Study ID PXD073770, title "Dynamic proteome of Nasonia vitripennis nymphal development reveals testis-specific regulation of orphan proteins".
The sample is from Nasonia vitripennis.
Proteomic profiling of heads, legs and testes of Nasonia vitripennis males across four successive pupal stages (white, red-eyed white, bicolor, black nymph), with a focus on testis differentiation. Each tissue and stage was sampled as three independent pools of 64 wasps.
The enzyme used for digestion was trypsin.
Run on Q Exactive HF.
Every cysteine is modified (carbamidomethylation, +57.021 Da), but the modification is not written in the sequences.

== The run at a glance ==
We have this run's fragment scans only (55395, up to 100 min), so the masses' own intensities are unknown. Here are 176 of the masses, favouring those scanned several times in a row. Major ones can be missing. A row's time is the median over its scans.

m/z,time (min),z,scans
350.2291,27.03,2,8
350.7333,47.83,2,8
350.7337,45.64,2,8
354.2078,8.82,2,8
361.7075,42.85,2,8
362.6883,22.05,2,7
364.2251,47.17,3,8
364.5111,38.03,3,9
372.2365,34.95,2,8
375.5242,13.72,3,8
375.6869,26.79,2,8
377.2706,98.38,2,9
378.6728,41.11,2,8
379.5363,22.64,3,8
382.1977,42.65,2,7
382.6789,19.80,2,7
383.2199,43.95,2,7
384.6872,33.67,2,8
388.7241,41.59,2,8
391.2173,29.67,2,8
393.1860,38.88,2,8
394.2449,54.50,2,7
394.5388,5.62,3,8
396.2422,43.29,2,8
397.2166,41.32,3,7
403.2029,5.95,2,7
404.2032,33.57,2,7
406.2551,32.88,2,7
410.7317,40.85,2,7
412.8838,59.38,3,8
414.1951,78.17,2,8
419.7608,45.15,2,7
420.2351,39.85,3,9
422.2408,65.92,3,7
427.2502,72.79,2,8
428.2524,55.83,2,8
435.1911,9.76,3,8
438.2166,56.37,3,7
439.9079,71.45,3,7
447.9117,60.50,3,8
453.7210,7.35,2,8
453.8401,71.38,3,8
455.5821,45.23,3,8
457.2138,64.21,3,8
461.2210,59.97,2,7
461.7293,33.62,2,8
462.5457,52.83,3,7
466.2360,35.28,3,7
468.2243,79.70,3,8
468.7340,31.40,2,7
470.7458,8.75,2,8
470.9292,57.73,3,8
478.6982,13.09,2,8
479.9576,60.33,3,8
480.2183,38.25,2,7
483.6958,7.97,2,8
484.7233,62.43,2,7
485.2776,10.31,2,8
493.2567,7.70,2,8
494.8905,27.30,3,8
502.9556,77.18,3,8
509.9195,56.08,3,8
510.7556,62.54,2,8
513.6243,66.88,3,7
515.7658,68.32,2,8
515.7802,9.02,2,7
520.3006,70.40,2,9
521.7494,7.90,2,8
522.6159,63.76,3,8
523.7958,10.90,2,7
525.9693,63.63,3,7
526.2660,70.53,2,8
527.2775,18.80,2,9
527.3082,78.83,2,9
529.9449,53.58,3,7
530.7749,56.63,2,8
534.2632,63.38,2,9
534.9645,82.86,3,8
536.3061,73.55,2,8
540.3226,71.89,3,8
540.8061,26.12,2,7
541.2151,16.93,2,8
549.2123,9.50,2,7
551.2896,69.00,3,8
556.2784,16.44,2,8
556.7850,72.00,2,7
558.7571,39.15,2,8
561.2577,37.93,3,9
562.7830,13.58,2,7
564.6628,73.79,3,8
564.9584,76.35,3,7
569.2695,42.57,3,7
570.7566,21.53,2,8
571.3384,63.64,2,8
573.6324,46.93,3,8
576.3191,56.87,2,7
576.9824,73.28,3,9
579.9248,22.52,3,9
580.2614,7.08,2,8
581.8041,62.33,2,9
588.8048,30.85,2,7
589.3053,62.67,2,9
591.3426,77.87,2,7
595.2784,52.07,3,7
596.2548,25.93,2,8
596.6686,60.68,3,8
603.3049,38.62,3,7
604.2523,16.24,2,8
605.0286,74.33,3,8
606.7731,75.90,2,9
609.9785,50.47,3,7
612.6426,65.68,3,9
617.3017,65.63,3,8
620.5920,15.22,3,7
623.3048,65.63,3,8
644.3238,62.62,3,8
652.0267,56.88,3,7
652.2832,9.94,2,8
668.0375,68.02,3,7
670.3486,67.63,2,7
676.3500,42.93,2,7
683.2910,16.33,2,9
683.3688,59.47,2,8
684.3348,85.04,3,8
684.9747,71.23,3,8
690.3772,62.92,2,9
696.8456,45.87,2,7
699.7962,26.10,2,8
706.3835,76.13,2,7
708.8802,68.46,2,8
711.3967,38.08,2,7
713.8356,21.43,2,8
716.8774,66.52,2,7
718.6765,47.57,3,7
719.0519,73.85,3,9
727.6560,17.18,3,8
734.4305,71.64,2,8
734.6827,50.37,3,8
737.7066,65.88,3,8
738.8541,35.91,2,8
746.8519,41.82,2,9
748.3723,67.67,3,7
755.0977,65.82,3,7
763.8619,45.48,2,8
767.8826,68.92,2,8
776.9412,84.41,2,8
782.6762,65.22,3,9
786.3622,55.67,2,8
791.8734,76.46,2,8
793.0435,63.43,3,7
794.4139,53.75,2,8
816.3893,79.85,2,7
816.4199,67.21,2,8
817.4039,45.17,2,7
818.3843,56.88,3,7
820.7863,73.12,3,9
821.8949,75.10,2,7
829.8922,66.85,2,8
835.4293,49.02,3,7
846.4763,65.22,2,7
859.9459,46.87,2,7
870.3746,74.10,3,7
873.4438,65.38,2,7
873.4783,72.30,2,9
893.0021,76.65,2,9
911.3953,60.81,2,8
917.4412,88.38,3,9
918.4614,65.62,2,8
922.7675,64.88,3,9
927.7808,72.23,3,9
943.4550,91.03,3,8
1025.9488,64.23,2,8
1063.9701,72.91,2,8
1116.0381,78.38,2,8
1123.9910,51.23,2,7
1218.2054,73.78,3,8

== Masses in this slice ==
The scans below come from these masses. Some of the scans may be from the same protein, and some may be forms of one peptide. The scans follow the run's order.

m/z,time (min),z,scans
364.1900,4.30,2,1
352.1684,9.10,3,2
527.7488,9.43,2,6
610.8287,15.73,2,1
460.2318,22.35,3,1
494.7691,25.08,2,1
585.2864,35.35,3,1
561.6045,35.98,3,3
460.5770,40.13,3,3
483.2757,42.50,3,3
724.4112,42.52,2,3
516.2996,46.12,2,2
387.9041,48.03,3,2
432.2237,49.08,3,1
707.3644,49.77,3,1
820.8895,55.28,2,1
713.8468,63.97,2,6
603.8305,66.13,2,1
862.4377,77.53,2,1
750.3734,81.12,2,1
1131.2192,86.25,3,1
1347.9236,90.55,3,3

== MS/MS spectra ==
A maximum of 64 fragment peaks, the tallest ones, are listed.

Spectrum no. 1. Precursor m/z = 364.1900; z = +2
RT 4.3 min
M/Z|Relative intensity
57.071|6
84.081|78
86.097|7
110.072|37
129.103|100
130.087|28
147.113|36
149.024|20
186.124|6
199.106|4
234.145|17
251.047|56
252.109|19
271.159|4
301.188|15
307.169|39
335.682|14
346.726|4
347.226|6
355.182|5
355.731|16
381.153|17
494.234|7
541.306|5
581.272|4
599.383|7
Fragment annotation: 147.11 (y1) | 234.15 (y2) | 347.23 (y3) | 307.17 (y5 2+) | 335.68 (y6 2+) | 252.11 (b3) | 381.15 (b4) | 494.23 (b5) | 581.27 (b6) | 129.10 (y1-H2O) | 130.09 (y1-NH3) | 355.18 (precursor-H2O 2+) | 84.08 (imm. K-NH3) | 86.10 (imm. L/I) | 110.07 (imm. H)
First choice: GGHELSK
Conf.: near certain
Source protein: Superoxide dismutase [Cu-Zn] (100116946, A0A7M7GD77)

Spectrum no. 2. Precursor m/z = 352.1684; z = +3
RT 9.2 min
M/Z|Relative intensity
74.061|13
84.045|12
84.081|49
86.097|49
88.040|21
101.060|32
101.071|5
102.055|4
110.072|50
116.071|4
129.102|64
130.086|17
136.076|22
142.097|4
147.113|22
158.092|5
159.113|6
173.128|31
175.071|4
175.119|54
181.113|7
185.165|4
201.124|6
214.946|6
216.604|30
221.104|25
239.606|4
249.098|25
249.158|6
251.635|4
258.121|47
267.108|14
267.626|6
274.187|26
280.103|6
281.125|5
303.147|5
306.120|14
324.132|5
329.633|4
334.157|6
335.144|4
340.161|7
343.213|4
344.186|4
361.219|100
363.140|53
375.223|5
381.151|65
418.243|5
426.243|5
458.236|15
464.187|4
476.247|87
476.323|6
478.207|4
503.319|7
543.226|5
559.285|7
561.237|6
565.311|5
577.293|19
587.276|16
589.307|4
Fragment annotation: 175.12 (y1) | 274.19 (y2) | 361.22 (y3) | 181.11 (y3 2+) | 476.25 (y4) | 577.29 (y5) | 267.11 (b2) | 324.13 (b3) | 381.15 (b4) | 478.21 (b5) | 239.61 (b5 2+) | 158.09 (y1-NH3) | 343.21 (y3-H2O) | 458.24 (y4-H2O) | 559.29 (y5-H2O) | 249.10 (b2-H2O) | 306.12 (b3-H2O) | 363.14 (b4-H2O) | 561.24 (b6-H2O) | 281.13 (b6-H2O 2+) | 102.06 (a1) | 74.06 (imm. T) | 84.05 (imm. E-H2O) | 88.04 (imm. D) | 110.07 (imm. H)
First choice: EHGGPTDSVR
Conf.: near certain
Source protein: Superoxide dismutase [Cu-Zn] (100116946, A0A7M7GD77)

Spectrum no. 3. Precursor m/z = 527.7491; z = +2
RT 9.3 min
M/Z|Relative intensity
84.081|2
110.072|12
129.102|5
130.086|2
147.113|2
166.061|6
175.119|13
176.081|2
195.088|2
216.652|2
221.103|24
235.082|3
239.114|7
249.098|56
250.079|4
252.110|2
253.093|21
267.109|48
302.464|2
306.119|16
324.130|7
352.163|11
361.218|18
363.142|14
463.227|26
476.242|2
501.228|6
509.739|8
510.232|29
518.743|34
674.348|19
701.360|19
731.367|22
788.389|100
Same neutral mass as scan 2, in a different charge state and at about the same time. Shared peaks include scan 2's b2, b3, y1, y3 and y4.
Fragment annotation: 175.12 (y1) | 361.22 (y3) | 476.24 (y4) | 674.35 (y6) | 731.37 (y7) | 788.39 (y8) | 463.23 (y9 2+) | 267.11 (b2) | 324.13 (b3) | 249.10 (b2-H2O) | 306.12 (b3-H2O) | 363.14 (b4-H2O) | 239.11 (a2) | 518.74 (precursor-H2O 2+) | 195.09 (int. HG) | 252.11 (int. HGG) | 110.07 (imm. H)
First choice: EHGGPTDSVR
Conf.: near certain
Source protein: Superoxide dismutase [Cu-Zn] (100116946, A0A7M7GD77)

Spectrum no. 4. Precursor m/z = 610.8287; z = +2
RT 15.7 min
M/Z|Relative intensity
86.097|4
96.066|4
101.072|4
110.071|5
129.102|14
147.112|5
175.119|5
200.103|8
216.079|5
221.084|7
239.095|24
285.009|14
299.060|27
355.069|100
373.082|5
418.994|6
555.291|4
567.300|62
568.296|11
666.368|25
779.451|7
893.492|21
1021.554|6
Fragment annotation: 175.12 (y1) | 567.30 (y5) | 666.37 (y6) | 779.45 (y7) | 893.49 (y8) | 1021.55 (y9) | 200.10 (b2) | 555.29 (b5) | 86.10 (imm. L/I) | 101.07 (imm. Q) | 110.07 (imm. H)
First choice: AQQNIVPASHR
Conf.: near certain
Source protein: AAA+ ATPase domain-containing protein (A0A7M7QF39)

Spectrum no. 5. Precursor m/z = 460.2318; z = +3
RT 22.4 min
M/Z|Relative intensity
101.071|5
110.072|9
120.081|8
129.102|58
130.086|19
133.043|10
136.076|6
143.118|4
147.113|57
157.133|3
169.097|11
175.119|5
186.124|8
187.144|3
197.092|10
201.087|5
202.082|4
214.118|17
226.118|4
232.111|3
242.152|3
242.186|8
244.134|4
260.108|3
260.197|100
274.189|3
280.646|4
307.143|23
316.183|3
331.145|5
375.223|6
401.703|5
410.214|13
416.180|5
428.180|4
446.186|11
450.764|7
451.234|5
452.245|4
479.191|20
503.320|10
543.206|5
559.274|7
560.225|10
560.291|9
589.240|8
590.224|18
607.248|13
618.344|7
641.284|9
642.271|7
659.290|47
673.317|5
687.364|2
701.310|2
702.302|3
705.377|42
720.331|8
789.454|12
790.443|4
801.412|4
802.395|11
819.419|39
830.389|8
Fragment annotation: 147.11 (y1) | 307.14 (y2) | 479.19 (y4) | 607.25 (y5) | 720.33 (y6) | 560.29 (b5) | 280.65 (b5 2+) | 129.10 (y1-H2O) | 130.09 (y1-NH3) | 589.24 (y5-H2O) | 590.22 (y5-NH3) | 331.15 (int. AVC) | 101.07 (imm. Q) | 133.04 (imm. C(cam))
First choice: TKAVCVLQGDCK
Conf.: near certain
Source protein: Superoxide dismutase [Cu-Zn] (100116946, A0A7M7GD77)

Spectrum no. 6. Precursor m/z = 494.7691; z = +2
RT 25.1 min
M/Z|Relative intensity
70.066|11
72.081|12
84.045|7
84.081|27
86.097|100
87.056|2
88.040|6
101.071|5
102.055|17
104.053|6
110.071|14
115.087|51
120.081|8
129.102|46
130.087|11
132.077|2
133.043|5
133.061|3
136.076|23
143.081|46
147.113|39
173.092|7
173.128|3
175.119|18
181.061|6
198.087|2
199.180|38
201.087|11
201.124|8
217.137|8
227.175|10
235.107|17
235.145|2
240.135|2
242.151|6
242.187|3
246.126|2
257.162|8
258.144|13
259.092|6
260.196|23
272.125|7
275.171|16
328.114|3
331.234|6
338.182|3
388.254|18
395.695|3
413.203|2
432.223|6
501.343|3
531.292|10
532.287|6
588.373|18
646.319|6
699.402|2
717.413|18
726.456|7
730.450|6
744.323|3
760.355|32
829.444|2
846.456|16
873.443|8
Fragment annotation: 147.11 (y1) | 275.17 (y2) | 388.25 (y3) | 501.34 (y4) | 588.37 (y5) | 717.41 (y6) | 846.46 (y7) | 143.08 (b2) | 272.13 (b3) | 129.10 (y1-H2O) | 130.09 (y1-NH3) | 257.16 (y2-H2O) | 258.14 (y2-NH3) | 699.40 (y6-H2O) | 115.09 (a2) | 173.09 (int. AE-CO) | 173.13 (int. SI-CO) | 201.09 (int. AE) | 201.12 (int. SI) | 242.15 (int. IQ) | 259.09 (int. EE) | 84.05 (imm. E-H2O) | 84.08 (imm. K-NH3) | 86.10 (imm. L/I) | 101.07 (imm. Q) | 102.06 (imm. E)
First choice: AAEESIIQK
Conf.: near certain
Source protein: AAA+ ATPase domain-containing protein (A0A7M7QF39)
Further peaks fit a co-eluting peptide: ILNDVQER [z=2] - 175.12 (y1) | 227.18 (b2) | 432.22 (y3) | 531.29 (y4) | 646.32 (y5) | 760.36 (y6) | 873.44 (y7)

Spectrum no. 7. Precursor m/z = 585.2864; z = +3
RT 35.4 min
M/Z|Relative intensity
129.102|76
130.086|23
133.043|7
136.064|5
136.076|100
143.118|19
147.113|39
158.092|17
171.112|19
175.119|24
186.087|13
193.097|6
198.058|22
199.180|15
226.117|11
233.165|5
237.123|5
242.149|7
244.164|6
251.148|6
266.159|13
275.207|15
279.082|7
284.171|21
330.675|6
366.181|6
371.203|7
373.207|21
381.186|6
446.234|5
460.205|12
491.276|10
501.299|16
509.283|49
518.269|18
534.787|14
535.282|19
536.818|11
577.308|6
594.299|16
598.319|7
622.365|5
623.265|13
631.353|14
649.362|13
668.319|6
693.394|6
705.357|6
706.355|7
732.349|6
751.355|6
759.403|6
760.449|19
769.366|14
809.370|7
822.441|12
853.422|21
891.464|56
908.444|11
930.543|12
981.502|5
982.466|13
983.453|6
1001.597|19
Fragment annotation: 147.11 (y1) | 284.17 (y2) | 371.20 (y3) | 518.27 (y4) | 631.35 (y5) | 759.40 (y6) | 186.09 (b2) | 460.21 (b4) | 623.27 (b5) | 129.10 (y1-H2O) | 130.09 (y1-NH3) | 266.16 (y2-H2O) | 158.09 (a2) | 136.08 (imm. Y)
First choice: NAHHYIEEQLFSHK as its M+1 isotope
Conf.: near certain
Source protein: Ciliary microtubule inner protein 2A-C-like domain-containing protein (100119244, A0A7M7H7F3)

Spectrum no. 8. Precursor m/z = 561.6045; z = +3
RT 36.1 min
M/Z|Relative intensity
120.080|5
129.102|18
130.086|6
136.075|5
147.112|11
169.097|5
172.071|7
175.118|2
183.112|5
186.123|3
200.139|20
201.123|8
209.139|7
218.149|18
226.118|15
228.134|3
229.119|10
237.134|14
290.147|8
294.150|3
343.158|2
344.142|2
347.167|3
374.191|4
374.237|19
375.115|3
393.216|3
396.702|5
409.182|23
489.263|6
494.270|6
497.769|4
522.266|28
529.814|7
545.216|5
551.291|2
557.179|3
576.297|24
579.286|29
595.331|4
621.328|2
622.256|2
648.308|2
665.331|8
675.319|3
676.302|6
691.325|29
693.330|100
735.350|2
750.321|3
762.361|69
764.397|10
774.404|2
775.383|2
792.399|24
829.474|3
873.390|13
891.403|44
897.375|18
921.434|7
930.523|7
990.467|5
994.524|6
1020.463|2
Fragment annotation: 147.11 (y1) | 218.15 (y2) | 374.24 (y4) | 489.26 (y5) | 576.30 (y6) | 691.33 (y7) | 762.36 (y8) | 891.40 (y9) | 990.47 (y10) | 237.13 (b2) | 409.18 (b4) | 522.27 (b5) | 579.29 (b6) | 290.15 (b6 2+) | 693.33 (b7) | 347.17 (b7 2+) | 792.40 (b8) | 396.70 (b8 2+) | 921.43 (b9) | 129.10 (y1-H2O) | 130.09 (y1-NH3) | 200.14 (y2-H2O) | 201.12 (y2-NH3) | 873.39 (y9-H2O) | 675.32 (b7-H2O) | 676.30 (b7-NH3) | 209.14 (a2) | 494.27 (a5) | 551.29 (a6) | 665.33 (a7) | 764.40 (a8) | 172.07 (int. GN) | 228.13 (int. GVA) | 229.12 (int. DL) | 343.16 (int. NVE) | 375.12 (int. DSDG)
First choice: HVGDLGNVEADSDGVAK
Conf.: near certain
Source protein: Superoxide dismutase [Cu-Zn] (100116946, A0A7M7GD77)

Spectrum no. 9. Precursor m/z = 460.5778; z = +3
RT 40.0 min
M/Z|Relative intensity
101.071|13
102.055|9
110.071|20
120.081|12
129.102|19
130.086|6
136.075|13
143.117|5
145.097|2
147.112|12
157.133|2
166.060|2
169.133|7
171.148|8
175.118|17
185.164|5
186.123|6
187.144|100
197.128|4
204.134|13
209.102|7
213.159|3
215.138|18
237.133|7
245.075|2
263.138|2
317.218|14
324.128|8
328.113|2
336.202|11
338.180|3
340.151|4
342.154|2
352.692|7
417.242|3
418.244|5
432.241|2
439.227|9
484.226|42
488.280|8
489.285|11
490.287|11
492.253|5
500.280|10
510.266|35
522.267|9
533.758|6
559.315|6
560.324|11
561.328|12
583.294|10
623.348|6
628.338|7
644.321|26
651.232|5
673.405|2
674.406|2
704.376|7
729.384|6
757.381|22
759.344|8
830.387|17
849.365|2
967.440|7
Fragment annotation: 147.11 (y1) | 204.13 (y2) | 317.22 (y3) | 432.24 (y4) | 644.32 (y6) | 759.34 (y7) | 830.39 (y8) | 967.44 (y9) | 484.23 (y9 2+) | 533.76 (y10 2+) | 583.29 (y11 2+) | 215.14 (b2) | 129.10 (y1-H2O) | 130.09 (y1-NH3) | 186.12 (y2-H2O) | 197.13 (b2-H2O) | 187.14 (a2) | 185.16 (int. LV-CO) | 209.10 (int. HA) | 213.16 (int. LV) | 237.13 (int. VH) | 324.13 (int. HAD) | 328.11 (int. DPD) | 336.20 (int. VVH) | 110.07 (imm. H)
First choice: TLVVHADPDDLGK
Conf.: near certain
Source protein: Superoxide dismutase [Cu-Zn] (100116946, A0A7M7GD77)

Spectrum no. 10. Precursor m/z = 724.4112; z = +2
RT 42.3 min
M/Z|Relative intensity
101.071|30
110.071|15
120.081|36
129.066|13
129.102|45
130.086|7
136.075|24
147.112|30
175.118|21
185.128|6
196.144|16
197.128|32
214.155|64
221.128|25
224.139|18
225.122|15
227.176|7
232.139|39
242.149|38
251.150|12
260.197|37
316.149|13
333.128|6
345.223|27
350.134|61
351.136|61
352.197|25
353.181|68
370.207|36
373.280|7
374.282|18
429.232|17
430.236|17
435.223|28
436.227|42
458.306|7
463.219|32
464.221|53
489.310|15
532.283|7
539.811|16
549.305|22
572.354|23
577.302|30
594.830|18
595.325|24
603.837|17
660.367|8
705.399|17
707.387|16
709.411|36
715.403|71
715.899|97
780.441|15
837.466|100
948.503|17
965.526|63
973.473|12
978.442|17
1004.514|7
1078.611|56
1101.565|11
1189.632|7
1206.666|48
Fragment annotation: 175.12 (y1) | 232.14 (y2) | 345.22 (y3) | 458.31 (y4) | 572.35 (y5) | 709.41 (y6) | 780.44 (y7) | 837.47 (y8) | 965.53 (y9) | 1078.61 (y10) | 539.81 (y10 2+) | 1206.67 (y11) | 603.84 (y11 2+) | 242.15 (b2) | 370.21 (b3) | 948.50 (y9-NH3) | 1189.63 (y11-NH3) | 595.33 (y11-NH3 2+) | 224.14 (b2-H2O) | 225.12 (b2-NH3) | 352.20 (b3-H2O) | 353.18 (b3-NH3) | 973.47 (b9-NH3) | 101.07 (a1) | 214.16 (a2) | 715.40 (precursor-H2O 2+) | 715.90 (precursor-NH3 2+) | 129.07 (int. GA) | 227.18 (int. II) | 436.23 (int. AHNI) | 110.07 (imm. H)
First choice: QIQLQGAHNIIGR
Conf.: near certain
Source protein: Superoxide dismutase [Cu-Zn] (100116946, A0A7M7GD77)

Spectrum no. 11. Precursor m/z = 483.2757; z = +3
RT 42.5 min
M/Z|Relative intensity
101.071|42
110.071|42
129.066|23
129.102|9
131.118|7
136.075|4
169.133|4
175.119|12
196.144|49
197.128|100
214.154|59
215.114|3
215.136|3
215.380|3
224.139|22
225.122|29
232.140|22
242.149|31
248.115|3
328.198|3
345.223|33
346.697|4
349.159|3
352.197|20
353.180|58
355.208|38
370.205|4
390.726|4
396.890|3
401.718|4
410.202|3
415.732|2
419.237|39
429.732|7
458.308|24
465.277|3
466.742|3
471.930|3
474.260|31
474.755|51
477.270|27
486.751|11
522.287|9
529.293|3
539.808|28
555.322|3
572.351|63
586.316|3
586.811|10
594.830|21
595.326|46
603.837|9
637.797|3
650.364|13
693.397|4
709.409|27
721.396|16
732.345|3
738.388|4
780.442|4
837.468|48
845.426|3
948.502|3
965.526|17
The same neutral mass as scan 10, in a different charge state and at about the same time. Recurring here: that scan's y4, y5, y6, y7, y8, y9, y10 2+ and y11 2+.
Fragment annotation: 175.12 (y1) | 232.14 (y2) | 345.22 (y3) | 458.31 (y4) | 572.35 (y5) | 709.41 (y6) | 355.21 (y6 2+) | 780.44 (y7) | 390.73 (y7 2+) | 837.47 (y8) | 419.24 (y8 2+) | 965.53 (y9) | 539.81 (y10 2+) | 603.84 (y11 2+) | 242.15 (b2) | 370.21 (b3) | 215.11 (y2-NH3) | 328.20 (y3-NH3) | 555.32 (y5-NH3) | 346.70 (y6-NH3 2+) | 948.50 (y9-NH3) | 474.76 (y9-NH3 2+) | 595.33 (y11-NH3 2+) | 224.14 (b2-H2O) | 225.12 (b2-NH3) | 352.20 (b3-H2O) | 353.18 (b3-NH3) | 465.28 (b4-H2O) | 650.36 (b6-H2O) | 721.40 (b7-H2O) | 429.73 (b8-H2O 2+) | 486.75 (b9-H2O 2+) | 101.07 (a1) | 214.15 (a2) | 477.27 (precursor-H2O 3+) | 129.07 (int. GA) | 110.07 (imm. H)
First choice: QIQLQGAHNIIGR
Conf.: near certain
Source protein: Superoxide dismutase [Cu-Zn] (100116946, A0A7M7GD77)

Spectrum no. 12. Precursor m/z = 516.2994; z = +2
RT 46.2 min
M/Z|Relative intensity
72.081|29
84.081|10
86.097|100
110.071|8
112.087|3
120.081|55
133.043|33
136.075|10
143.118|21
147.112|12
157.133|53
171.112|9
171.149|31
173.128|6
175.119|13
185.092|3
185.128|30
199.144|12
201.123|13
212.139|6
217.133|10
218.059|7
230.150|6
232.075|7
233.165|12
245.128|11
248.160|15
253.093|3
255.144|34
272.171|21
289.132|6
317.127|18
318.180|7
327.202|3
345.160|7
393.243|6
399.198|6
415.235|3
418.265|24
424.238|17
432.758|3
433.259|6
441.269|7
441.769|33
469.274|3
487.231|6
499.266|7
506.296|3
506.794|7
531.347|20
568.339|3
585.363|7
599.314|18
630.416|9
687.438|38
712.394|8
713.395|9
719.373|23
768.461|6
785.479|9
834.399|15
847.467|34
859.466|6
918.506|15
Fragment annotation: 147.11 (y1) | 248.16 (y2) | 418.27 (y4) | 531.35 (y5) | 630.42 (y6) | 687.44 (y7) | 847.47 (y8) | 424.24 (y8 2+) | 918.51 (y9) | 185.13 (b2) | 345.16 (b3) | 230.15 (y2-H2O) | 415.24 (y8-H2O 2+) | 157.13 (a2) | 218.06 (int. CG) | 232.08 (int. AC) | 317.13 (int. CGV) | 327.20 (int. GVIG) | 72.08 (imm. V) | 84.08 (imm. K-NH3) | 86.10 (imm. L/I) | 133.04 (imm. C(cam))
First choice: LACGVIGITK
Conf.: near certain
Source protein: Superoxide dismutase [Cu-Zn] (100116946, A0A7M7GD77)
Further peaks fit a co-eluting peptide: GLFISIHDK [z=2] - 171.11 (b2) | 318.18 (b3) | 399.20 (y3) | 599.31 (y5) | 712.39 (y6) | 859.47 (y7)

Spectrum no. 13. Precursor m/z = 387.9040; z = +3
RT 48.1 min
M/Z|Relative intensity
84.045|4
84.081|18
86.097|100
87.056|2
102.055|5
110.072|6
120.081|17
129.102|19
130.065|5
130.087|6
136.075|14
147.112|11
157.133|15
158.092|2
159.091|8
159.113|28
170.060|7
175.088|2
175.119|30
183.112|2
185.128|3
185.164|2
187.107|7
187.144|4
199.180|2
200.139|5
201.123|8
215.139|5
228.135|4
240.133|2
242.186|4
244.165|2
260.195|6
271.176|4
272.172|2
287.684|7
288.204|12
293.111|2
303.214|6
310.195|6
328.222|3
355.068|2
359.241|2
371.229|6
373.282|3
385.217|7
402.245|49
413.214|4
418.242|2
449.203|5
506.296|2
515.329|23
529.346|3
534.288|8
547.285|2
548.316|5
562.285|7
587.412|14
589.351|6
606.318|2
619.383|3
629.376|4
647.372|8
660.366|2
Fragment annotation: 175.12 (y1) | 288.20 (y2) | 402.25 (y3) | 515.33 (y4) | 242.19 (b2) | 371.23 (b3) | 534.29 (b4) | 647.37 (b5) | 158.09 (y1-NH3) | 271.18 (y2-NH3) | 385.22 (y3-NH3) | 506.30 (a4) | 619.38 (a5) | 200.14 (int. IN-CO) | 228.14 (int. IN) | 293.11 (int. EY) | 84.05 (imm. E-H2O) | 84.08 (imm. K-NH3) | 86.10 (imm. L/I) | 87.06 (imm. N) | 102.06 (imm. E) | 136.08 (imm. Y)
First choice: IKEYLINIR
Conf.: near certain
Source protein: Uncharacterized protein (100115223, A0A7M7TC53)

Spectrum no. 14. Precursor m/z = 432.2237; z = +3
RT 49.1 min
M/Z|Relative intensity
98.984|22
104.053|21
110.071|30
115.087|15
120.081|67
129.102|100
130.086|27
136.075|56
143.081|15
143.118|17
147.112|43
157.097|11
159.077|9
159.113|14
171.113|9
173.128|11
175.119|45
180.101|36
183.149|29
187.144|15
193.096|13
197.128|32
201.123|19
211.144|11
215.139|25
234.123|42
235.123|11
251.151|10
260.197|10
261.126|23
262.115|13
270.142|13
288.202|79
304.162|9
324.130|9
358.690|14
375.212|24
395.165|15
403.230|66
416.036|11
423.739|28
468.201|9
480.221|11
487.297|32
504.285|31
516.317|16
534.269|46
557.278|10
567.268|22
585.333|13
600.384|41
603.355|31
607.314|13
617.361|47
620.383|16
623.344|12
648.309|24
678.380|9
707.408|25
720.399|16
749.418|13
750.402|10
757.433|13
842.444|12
Fragment annotation: 175.12 (y1) | 288.20 (y2) | 403.23 (y3) | 534.27 (b5) | 648.31 (b6) | 480.22 (int. HVEN) | 104.05 (imm. M) | 110.07 (imm. H)
First choice: APHVENIMDLR
Conf.: near certain
Source protein: Uncharacterized protein (100115223, A0A7M7TC53)
Further peaks fit a co-eluting peptide: LHGCVLTLVER [z=3] - 251.15 (b2) | 304.16 (y2) | 468.20 (b4) | 516.32 (y4) | 567.27 (b5) | 617.36 (y5)

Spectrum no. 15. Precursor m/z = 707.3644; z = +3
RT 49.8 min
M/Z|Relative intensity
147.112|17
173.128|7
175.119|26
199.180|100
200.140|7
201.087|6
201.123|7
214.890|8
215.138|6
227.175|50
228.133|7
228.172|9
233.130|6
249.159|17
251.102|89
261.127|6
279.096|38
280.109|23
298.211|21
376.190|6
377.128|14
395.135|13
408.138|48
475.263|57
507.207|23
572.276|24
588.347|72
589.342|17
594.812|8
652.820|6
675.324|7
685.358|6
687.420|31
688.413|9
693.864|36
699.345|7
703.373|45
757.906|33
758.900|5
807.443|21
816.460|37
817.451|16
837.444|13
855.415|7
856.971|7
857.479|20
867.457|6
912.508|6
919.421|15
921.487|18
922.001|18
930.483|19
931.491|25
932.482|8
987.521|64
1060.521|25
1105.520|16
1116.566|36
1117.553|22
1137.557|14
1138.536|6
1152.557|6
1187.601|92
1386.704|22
Fragment annotation: 175.12 (y1) | 376.19 (y3) | 475.26 (y4) | 588.35 (y5) | 703.37 (y6) | 816.46 (y7) | 931.49 (y8) | 1060.52 (y9) | 594.81 (y10 2+) | 1386.70 (y12) | 693.86 (y12 2+) | 757.91 (y13 2+) | 807.44 (y14 2+) | 856.97 (y15 2+) | 921.49 (y16 2+) | 279.10 (b2) | 408.14 (b3) | 507.21 (b4) | 932.48 (b8) | 652.82 (b11 2+) | 685.36 (y6-H2O) | 912.51 (y16-H2O 2+) | 251.10 (a2) | 228.17 (int. VK)
First choice: DYEVVKPTKEDIDIVNSR
Conf.: near certain
Source protein: Ciliary microtubule inner protein 2A-C-like domain-containing protein (100119244, A0A7M7H7F3)
Further peaks fit a co-eluting peptide: LIAEGNEVISNVR [z=2] - 227.18 (b2) | 298.21 (b3) | 987.52 (y9) | 1116.57 (y10) | 1187.60 (y11)

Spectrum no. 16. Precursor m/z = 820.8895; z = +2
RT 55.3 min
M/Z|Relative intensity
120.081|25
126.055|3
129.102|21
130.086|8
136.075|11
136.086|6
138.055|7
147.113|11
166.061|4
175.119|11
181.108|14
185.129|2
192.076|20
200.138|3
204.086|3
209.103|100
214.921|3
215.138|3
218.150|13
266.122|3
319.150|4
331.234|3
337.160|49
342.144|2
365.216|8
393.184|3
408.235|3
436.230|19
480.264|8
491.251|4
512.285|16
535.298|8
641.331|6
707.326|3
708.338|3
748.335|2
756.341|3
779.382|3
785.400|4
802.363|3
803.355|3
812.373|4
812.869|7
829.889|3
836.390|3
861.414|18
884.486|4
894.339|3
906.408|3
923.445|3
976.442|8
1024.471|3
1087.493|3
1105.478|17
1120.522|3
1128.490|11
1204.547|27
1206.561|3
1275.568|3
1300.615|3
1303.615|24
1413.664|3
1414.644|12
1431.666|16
Fragment annotation: -
First choice: no peptide assigned
Seems to contain ions of: AHQVVEDGYEFFAK [z=2] - 147.11 (y1) | 209.10 (b2) | 218.15 (y2) | 337.16 (b3) | 365.22 (y3) | 436.23 (b4) | 512.29 (y4) | 535.30 (b5) | 641.33 (y5) | 836.39 (b8) | 861.41 (y7) | 976.44 (y8) | 1105.48 (y9) | 1128.49 (b10) | 1204.55 (y10) | 1275.57 (b11) | 1303.62 (y11)

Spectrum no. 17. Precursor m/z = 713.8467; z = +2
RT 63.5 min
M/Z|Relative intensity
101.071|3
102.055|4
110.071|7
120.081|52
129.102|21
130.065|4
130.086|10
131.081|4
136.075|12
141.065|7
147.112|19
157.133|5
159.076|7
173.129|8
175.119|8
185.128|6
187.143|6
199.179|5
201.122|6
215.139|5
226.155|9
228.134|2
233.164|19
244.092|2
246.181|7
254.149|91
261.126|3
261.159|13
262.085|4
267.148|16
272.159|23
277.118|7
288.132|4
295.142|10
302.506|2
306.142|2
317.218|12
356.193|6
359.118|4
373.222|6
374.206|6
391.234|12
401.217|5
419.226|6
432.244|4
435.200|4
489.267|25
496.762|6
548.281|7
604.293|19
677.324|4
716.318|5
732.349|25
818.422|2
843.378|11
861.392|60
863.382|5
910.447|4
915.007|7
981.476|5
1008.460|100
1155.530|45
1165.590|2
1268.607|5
Fragment annotation: 147.11 (y1) | 246.18 (y2) | 317.22 (y3) | 432.24 (y4) | 489.27 (y5) | 604.29 (y6) | 732.35 (y7) | 861.39 (y8) | 1008.46 (y9) | 1155.53 (y10) | 1268.61 (y11) | 159.08 (b2) | 272.16 (b3) | 419.23 (b4) | 129.10 (y1-H2O) | 130.09 (y1-NH3) | 843.38 (y8-H2O) | 141.07 (b2-H2O) | 254.15 (b3-H2O) | 401.22 (b4-H2O) | 548.28 (b5-H2O) | 677.32 (b6-H2O) | 131.08 (a2) | 391.23 (a4) | 187.14 (int. TL-CO) | 215.14 (int. TL) | 233.16 (int. LF-CO) | 244.09 (int. QD) | 261.16 (int. LF) | 267.15 (int. FF-CO) | 277.12 (int. FE) | 295.14 (int. FF) | 359.12 (int. DGDA) | 101.07 (imm. Q) | 102.06 (imm. E) | 120.08 (imm. F)
First choice: GTLFFEQDGDAVK
Conf.: near certain
Source protein: Superoxide dismutase [Cu-Zn] (100116946, A0A7M7GD77)

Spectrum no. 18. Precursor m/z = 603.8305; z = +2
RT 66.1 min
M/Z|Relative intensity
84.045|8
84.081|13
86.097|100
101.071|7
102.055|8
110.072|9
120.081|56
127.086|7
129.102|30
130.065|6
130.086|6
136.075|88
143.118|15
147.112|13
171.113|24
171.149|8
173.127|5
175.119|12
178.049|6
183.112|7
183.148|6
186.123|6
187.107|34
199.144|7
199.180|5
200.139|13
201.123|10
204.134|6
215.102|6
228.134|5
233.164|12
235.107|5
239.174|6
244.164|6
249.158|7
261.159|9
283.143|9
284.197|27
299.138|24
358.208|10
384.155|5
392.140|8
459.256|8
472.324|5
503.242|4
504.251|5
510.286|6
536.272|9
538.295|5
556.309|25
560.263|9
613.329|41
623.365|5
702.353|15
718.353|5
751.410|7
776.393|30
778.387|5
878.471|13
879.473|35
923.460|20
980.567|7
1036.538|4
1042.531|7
Fragment annotation: 147.11 (y1) | 204.13 (y2) | 459.26 (y5) | 556.31 (y6) | 613.33 (y7) | 776.39 (y8) | 923.46 (y9) | 1036.54 (y10) | 171.11 (b2) | 284.20 (b3) | 129.10 (y1-H2O) | 130.09 (y1-NH3) | 186.12 (y2-H2O) | 187.11 (y2-NH3) | 538.30 (y6-H2O) | 1042.53 (b11-H2O) | 143.12 (a2) | 233.16 (int. LF-CO) | 261.16 (int. LF) | 84.08 (imm. K-NH3) | 86.10 (imm. L/I) | 120.08 (imm. F) | 136.08 (imm. Y)
First choice: GLLFYGPPGTGK
Conf.: near certain
Source protein: AAA+ ATPase domain-containing protein (A0A7M7QF39)

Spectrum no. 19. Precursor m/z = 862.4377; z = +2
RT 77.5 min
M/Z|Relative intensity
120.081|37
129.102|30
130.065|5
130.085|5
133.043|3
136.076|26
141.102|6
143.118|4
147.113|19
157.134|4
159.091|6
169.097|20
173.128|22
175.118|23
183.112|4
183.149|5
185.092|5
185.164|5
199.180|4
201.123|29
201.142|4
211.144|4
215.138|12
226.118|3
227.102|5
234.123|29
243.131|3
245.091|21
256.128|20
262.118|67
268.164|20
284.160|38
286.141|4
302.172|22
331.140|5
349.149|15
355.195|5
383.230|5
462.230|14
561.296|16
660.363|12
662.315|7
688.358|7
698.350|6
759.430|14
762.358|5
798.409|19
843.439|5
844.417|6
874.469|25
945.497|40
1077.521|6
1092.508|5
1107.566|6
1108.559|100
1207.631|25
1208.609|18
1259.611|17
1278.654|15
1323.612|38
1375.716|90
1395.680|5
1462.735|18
Fragment annotation: 175.12 (y1) | 462.23 (y4) | 561.30 (y5) | 660.36 (y6) | 759.43 (y7) | 874.47 (y8) | 945.50 (y9) | 1108.56 (y10) | 1207.63 (y11) | 1278.65 (y12) | 1375.72 (y13) | 688.36 (y13 2+) | 1462.74 (y14) | 262.12 (b2) | 349.15 (b3) | 245.09 (b2-NH3) | 331.14 (b3-H2O) | 762.36 (b7-NH3) | 234.12 (a2) | 141.10 (int. PA-CO) | 169.10 (int. PA) | 185.09 (int. SP) | 256.13 (int. SPA) | 268.16 (int. PAV) | 355.20 (int. SPAV) | 120.08 (imm. F) | 136.08 (imm. Y)
First choice: NFSPAVYADVVVATDR
Conf.: near certain
Source protein: Uncharacterized protein (100115223, A0A7M7TC53)

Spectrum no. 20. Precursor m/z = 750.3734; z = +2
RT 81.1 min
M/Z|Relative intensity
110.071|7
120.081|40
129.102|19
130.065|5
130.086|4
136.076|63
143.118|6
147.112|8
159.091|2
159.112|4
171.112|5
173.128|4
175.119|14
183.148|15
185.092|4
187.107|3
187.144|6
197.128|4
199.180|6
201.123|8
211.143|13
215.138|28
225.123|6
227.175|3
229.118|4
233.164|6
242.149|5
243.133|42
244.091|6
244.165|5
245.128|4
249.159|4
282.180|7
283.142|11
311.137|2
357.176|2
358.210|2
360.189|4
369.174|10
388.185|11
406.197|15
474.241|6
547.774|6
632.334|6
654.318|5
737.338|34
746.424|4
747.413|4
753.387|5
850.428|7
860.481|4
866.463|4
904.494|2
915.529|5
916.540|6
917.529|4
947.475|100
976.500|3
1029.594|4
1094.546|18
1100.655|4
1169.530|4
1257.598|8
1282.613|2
Fragment annotation: 175.12 (y1) | 737.34 (y6) | 369.17 (y6 2+) | 850.43 (y7) | 947.48 (y8) | 474.24 (y8 2+) | 1094.55 (y9) | 547.77 (y9 2+) | 1257.60 (y10) | 243.13 (b2) | 406.20 (b3) | 225.12 (b2-H2O) | 388.19 (b3-H2O) | 215.14 (a2) | 183.15 (int. PL-CO) | 211.14 (int. PL) | 245.13 (int. FP) | 283.14 (int. YF-CO) | 311.14 (int. YF) | 358.21 (int. FPL) | 120.08 (imm. F) | 136.08 (imm. Y)
First choice: ELYFPLPCYAAR
Conf.: near certain
Source protein: AAA+ ATPase domain-containing protein (A0A7M7QF39)

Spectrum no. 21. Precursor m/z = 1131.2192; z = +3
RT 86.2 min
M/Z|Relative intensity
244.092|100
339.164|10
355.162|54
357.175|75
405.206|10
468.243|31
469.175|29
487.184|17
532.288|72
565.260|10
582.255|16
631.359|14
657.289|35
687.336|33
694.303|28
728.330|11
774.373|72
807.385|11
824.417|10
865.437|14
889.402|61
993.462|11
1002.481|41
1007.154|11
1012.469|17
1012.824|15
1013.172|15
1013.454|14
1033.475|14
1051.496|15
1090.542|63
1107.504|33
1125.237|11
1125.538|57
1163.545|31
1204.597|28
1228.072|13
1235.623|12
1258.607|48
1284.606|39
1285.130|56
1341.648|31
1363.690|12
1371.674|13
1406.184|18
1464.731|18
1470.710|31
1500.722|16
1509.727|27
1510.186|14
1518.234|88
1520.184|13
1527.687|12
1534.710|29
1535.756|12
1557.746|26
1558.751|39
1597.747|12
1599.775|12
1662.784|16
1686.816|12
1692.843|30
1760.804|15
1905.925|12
Fragment annotation: 405.21 (y3) | 687.34 (y6) | 774.37 (y7) | 889.40 (y8) | 1002.48 (y9) | 1258.61 (y11) | 1371.67 (y12) | 1500.72 (y13) | 1557.75 (y14) | 1033.48 (y18 2+) | 1163.55 (y20 2+) | 1228.07 (y21 2+) | 1284.61 (y22 2+) | 1518.23 (y26 2+) | 244.09 (b2) | 357.18 (b3) | 824.42 (b7) | 1509.73 (y26-NH3 2+) | 339.16 (b3-H2O) | 565.26 (b5-NH3) | 694.30 (b6-NH3) | 807.39 (b7-NH3) | 1535.76 (b27-H2O 2+) | 1125.54 (precursor-NH3 3+) | 355.16 (int. PQE) | 468.24 (int. LPQE) | 1558.75 (y14 isotope)
First choice: QDLPQEILELFNEHQGEIQQIDSPNATER
Conf.: near certain
Source protein: AAA+ ATPase domain-containing protein (A0A7M7QF39)

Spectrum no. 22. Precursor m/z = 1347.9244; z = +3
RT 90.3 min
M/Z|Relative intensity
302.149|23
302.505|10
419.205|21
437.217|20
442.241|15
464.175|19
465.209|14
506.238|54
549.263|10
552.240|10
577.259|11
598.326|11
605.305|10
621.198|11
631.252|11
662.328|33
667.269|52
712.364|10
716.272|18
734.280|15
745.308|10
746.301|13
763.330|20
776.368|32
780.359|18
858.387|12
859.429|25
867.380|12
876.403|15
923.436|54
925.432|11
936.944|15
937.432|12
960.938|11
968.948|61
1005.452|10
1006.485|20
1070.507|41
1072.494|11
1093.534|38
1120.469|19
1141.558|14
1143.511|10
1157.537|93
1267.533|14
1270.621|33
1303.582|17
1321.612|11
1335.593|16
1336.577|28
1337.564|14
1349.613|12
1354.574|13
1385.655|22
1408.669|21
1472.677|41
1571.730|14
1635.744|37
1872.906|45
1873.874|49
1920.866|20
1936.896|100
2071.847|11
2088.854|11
Fragment annotation: -
First choice: no reliable match

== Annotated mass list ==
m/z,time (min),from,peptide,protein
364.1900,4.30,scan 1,GGHELSK,Superoxide dismutase [Cu-Zn] (A0A7M7GD77)
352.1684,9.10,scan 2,EHGGPTDSVR,Superoxide dismutase [Cu-Zn] (A0A7M7GD77)
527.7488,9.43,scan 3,EHGGPTDSVR,Superoxide dismutase [Cu-Zn] (A0A7M7GD77)
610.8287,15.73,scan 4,AQQNIVPASHR,AAA+ ATPase domain-containing protein (A0A7M7QF39)
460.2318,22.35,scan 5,TKAVCVLQGDCK,Superoxide dismutase [Cu-Zn] (A0A7M7GD77)
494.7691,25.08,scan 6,AAEESIIQK,AAA+ ATPase domain-containing protein (A0A7M7QF39)
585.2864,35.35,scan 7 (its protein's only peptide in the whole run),NAHHYIEEQLFSHK as its M+1 isotope,Ciliary microtubule inner protein 2A-C-like domain-containing protein (A0A7M7H7F3) (rests on one peptide)
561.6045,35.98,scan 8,HVGDLGNVEADSDGVAK,Superoxide dismutase [Cu-Zn] (A0A7M7GD77)
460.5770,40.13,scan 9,TLVVHADPDDLGK,Superoxide dismutase [Cu-Zn] (A0A7M7GD77)
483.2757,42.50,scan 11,QIQLQGAHNIIGR,Superoxide dismutase [Cu-Zn] (A0A7M7GD77)
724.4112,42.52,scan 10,QIQLQGAHNIIGR,Superoxide dismutase [Cu-Zn] (A0A7M7GD77)
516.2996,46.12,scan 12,LACGVIGITK,Superoxide dismutase [Cu-Zn] (A0A7M7GD77)
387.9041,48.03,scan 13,IKEYLINIR,Uncharacterized protein (A0A7M7TC53)
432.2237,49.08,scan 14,APHVENIMDLR,Uncharacterized protein (A0A7M7TC53)
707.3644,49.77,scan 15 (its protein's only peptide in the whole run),DYEVVKPTKEDIDIVNSR,Ciliary microtubule inner protein 2A-C-like domain-containing protein (A0A7M7H7F3) (rests on one peptide)
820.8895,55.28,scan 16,not assigned,-
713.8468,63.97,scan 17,GTLFFEQDGDAVK,Superoxide dismutase [Cu-Zn] (A0A7M7GD77)
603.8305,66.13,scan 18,GLLFYGPPGTGK,AAA+ ATPase domain-containing protein (A0A7M7QF39)
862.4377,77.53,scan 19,NFSPAVYADVVVATDR,Uncharacterized protein (A0A7M7TC53)
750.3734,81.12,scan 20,ELYFPLPCYAAR,AAA+ ATPase domain-containing protein (A0A7M7QF39)
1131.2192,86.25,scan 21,QDLPQEILELFNEHQGEIQQIDSPNATER,AAA+ ATPase domain-containing protein (A0A7M7QF39)
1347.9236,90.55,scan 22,not assigned,-

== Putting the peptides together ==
- Scans 1, 2, 3, 5, 8, 9, 10, 11, 12 and 17: 8 peptides of Superoxide dismutase [Cu-Zn] (100116946, A0A7M7GD77). These scans cover residues 2-26, 66-92, 99-131 and 140-149 of its 150 residues.
- Scans 4, 6, 18, 20 and 21: 5 peptides of AAA+ ATPase domain-containing protein (A0A7M7QF39). These scans cover residues 44-55, 175-186, 264-274, 371-379 and 435-463 of its 643 residues.
- Scans 7 and 15: 2 peptides of Ciliary microtubule inner protein 2A-C-like domain-containing protein (100119244, A0A7M7H7F3). These scans cover residues 60-77 and 301-314 of its 325 residues.
- Scans 13, 14 and 19: 3 peptides of Uncharacterized protein (100115223, A0A7M7TC53). These scans cover residues 184-210 and 315-323 of its 363 residues.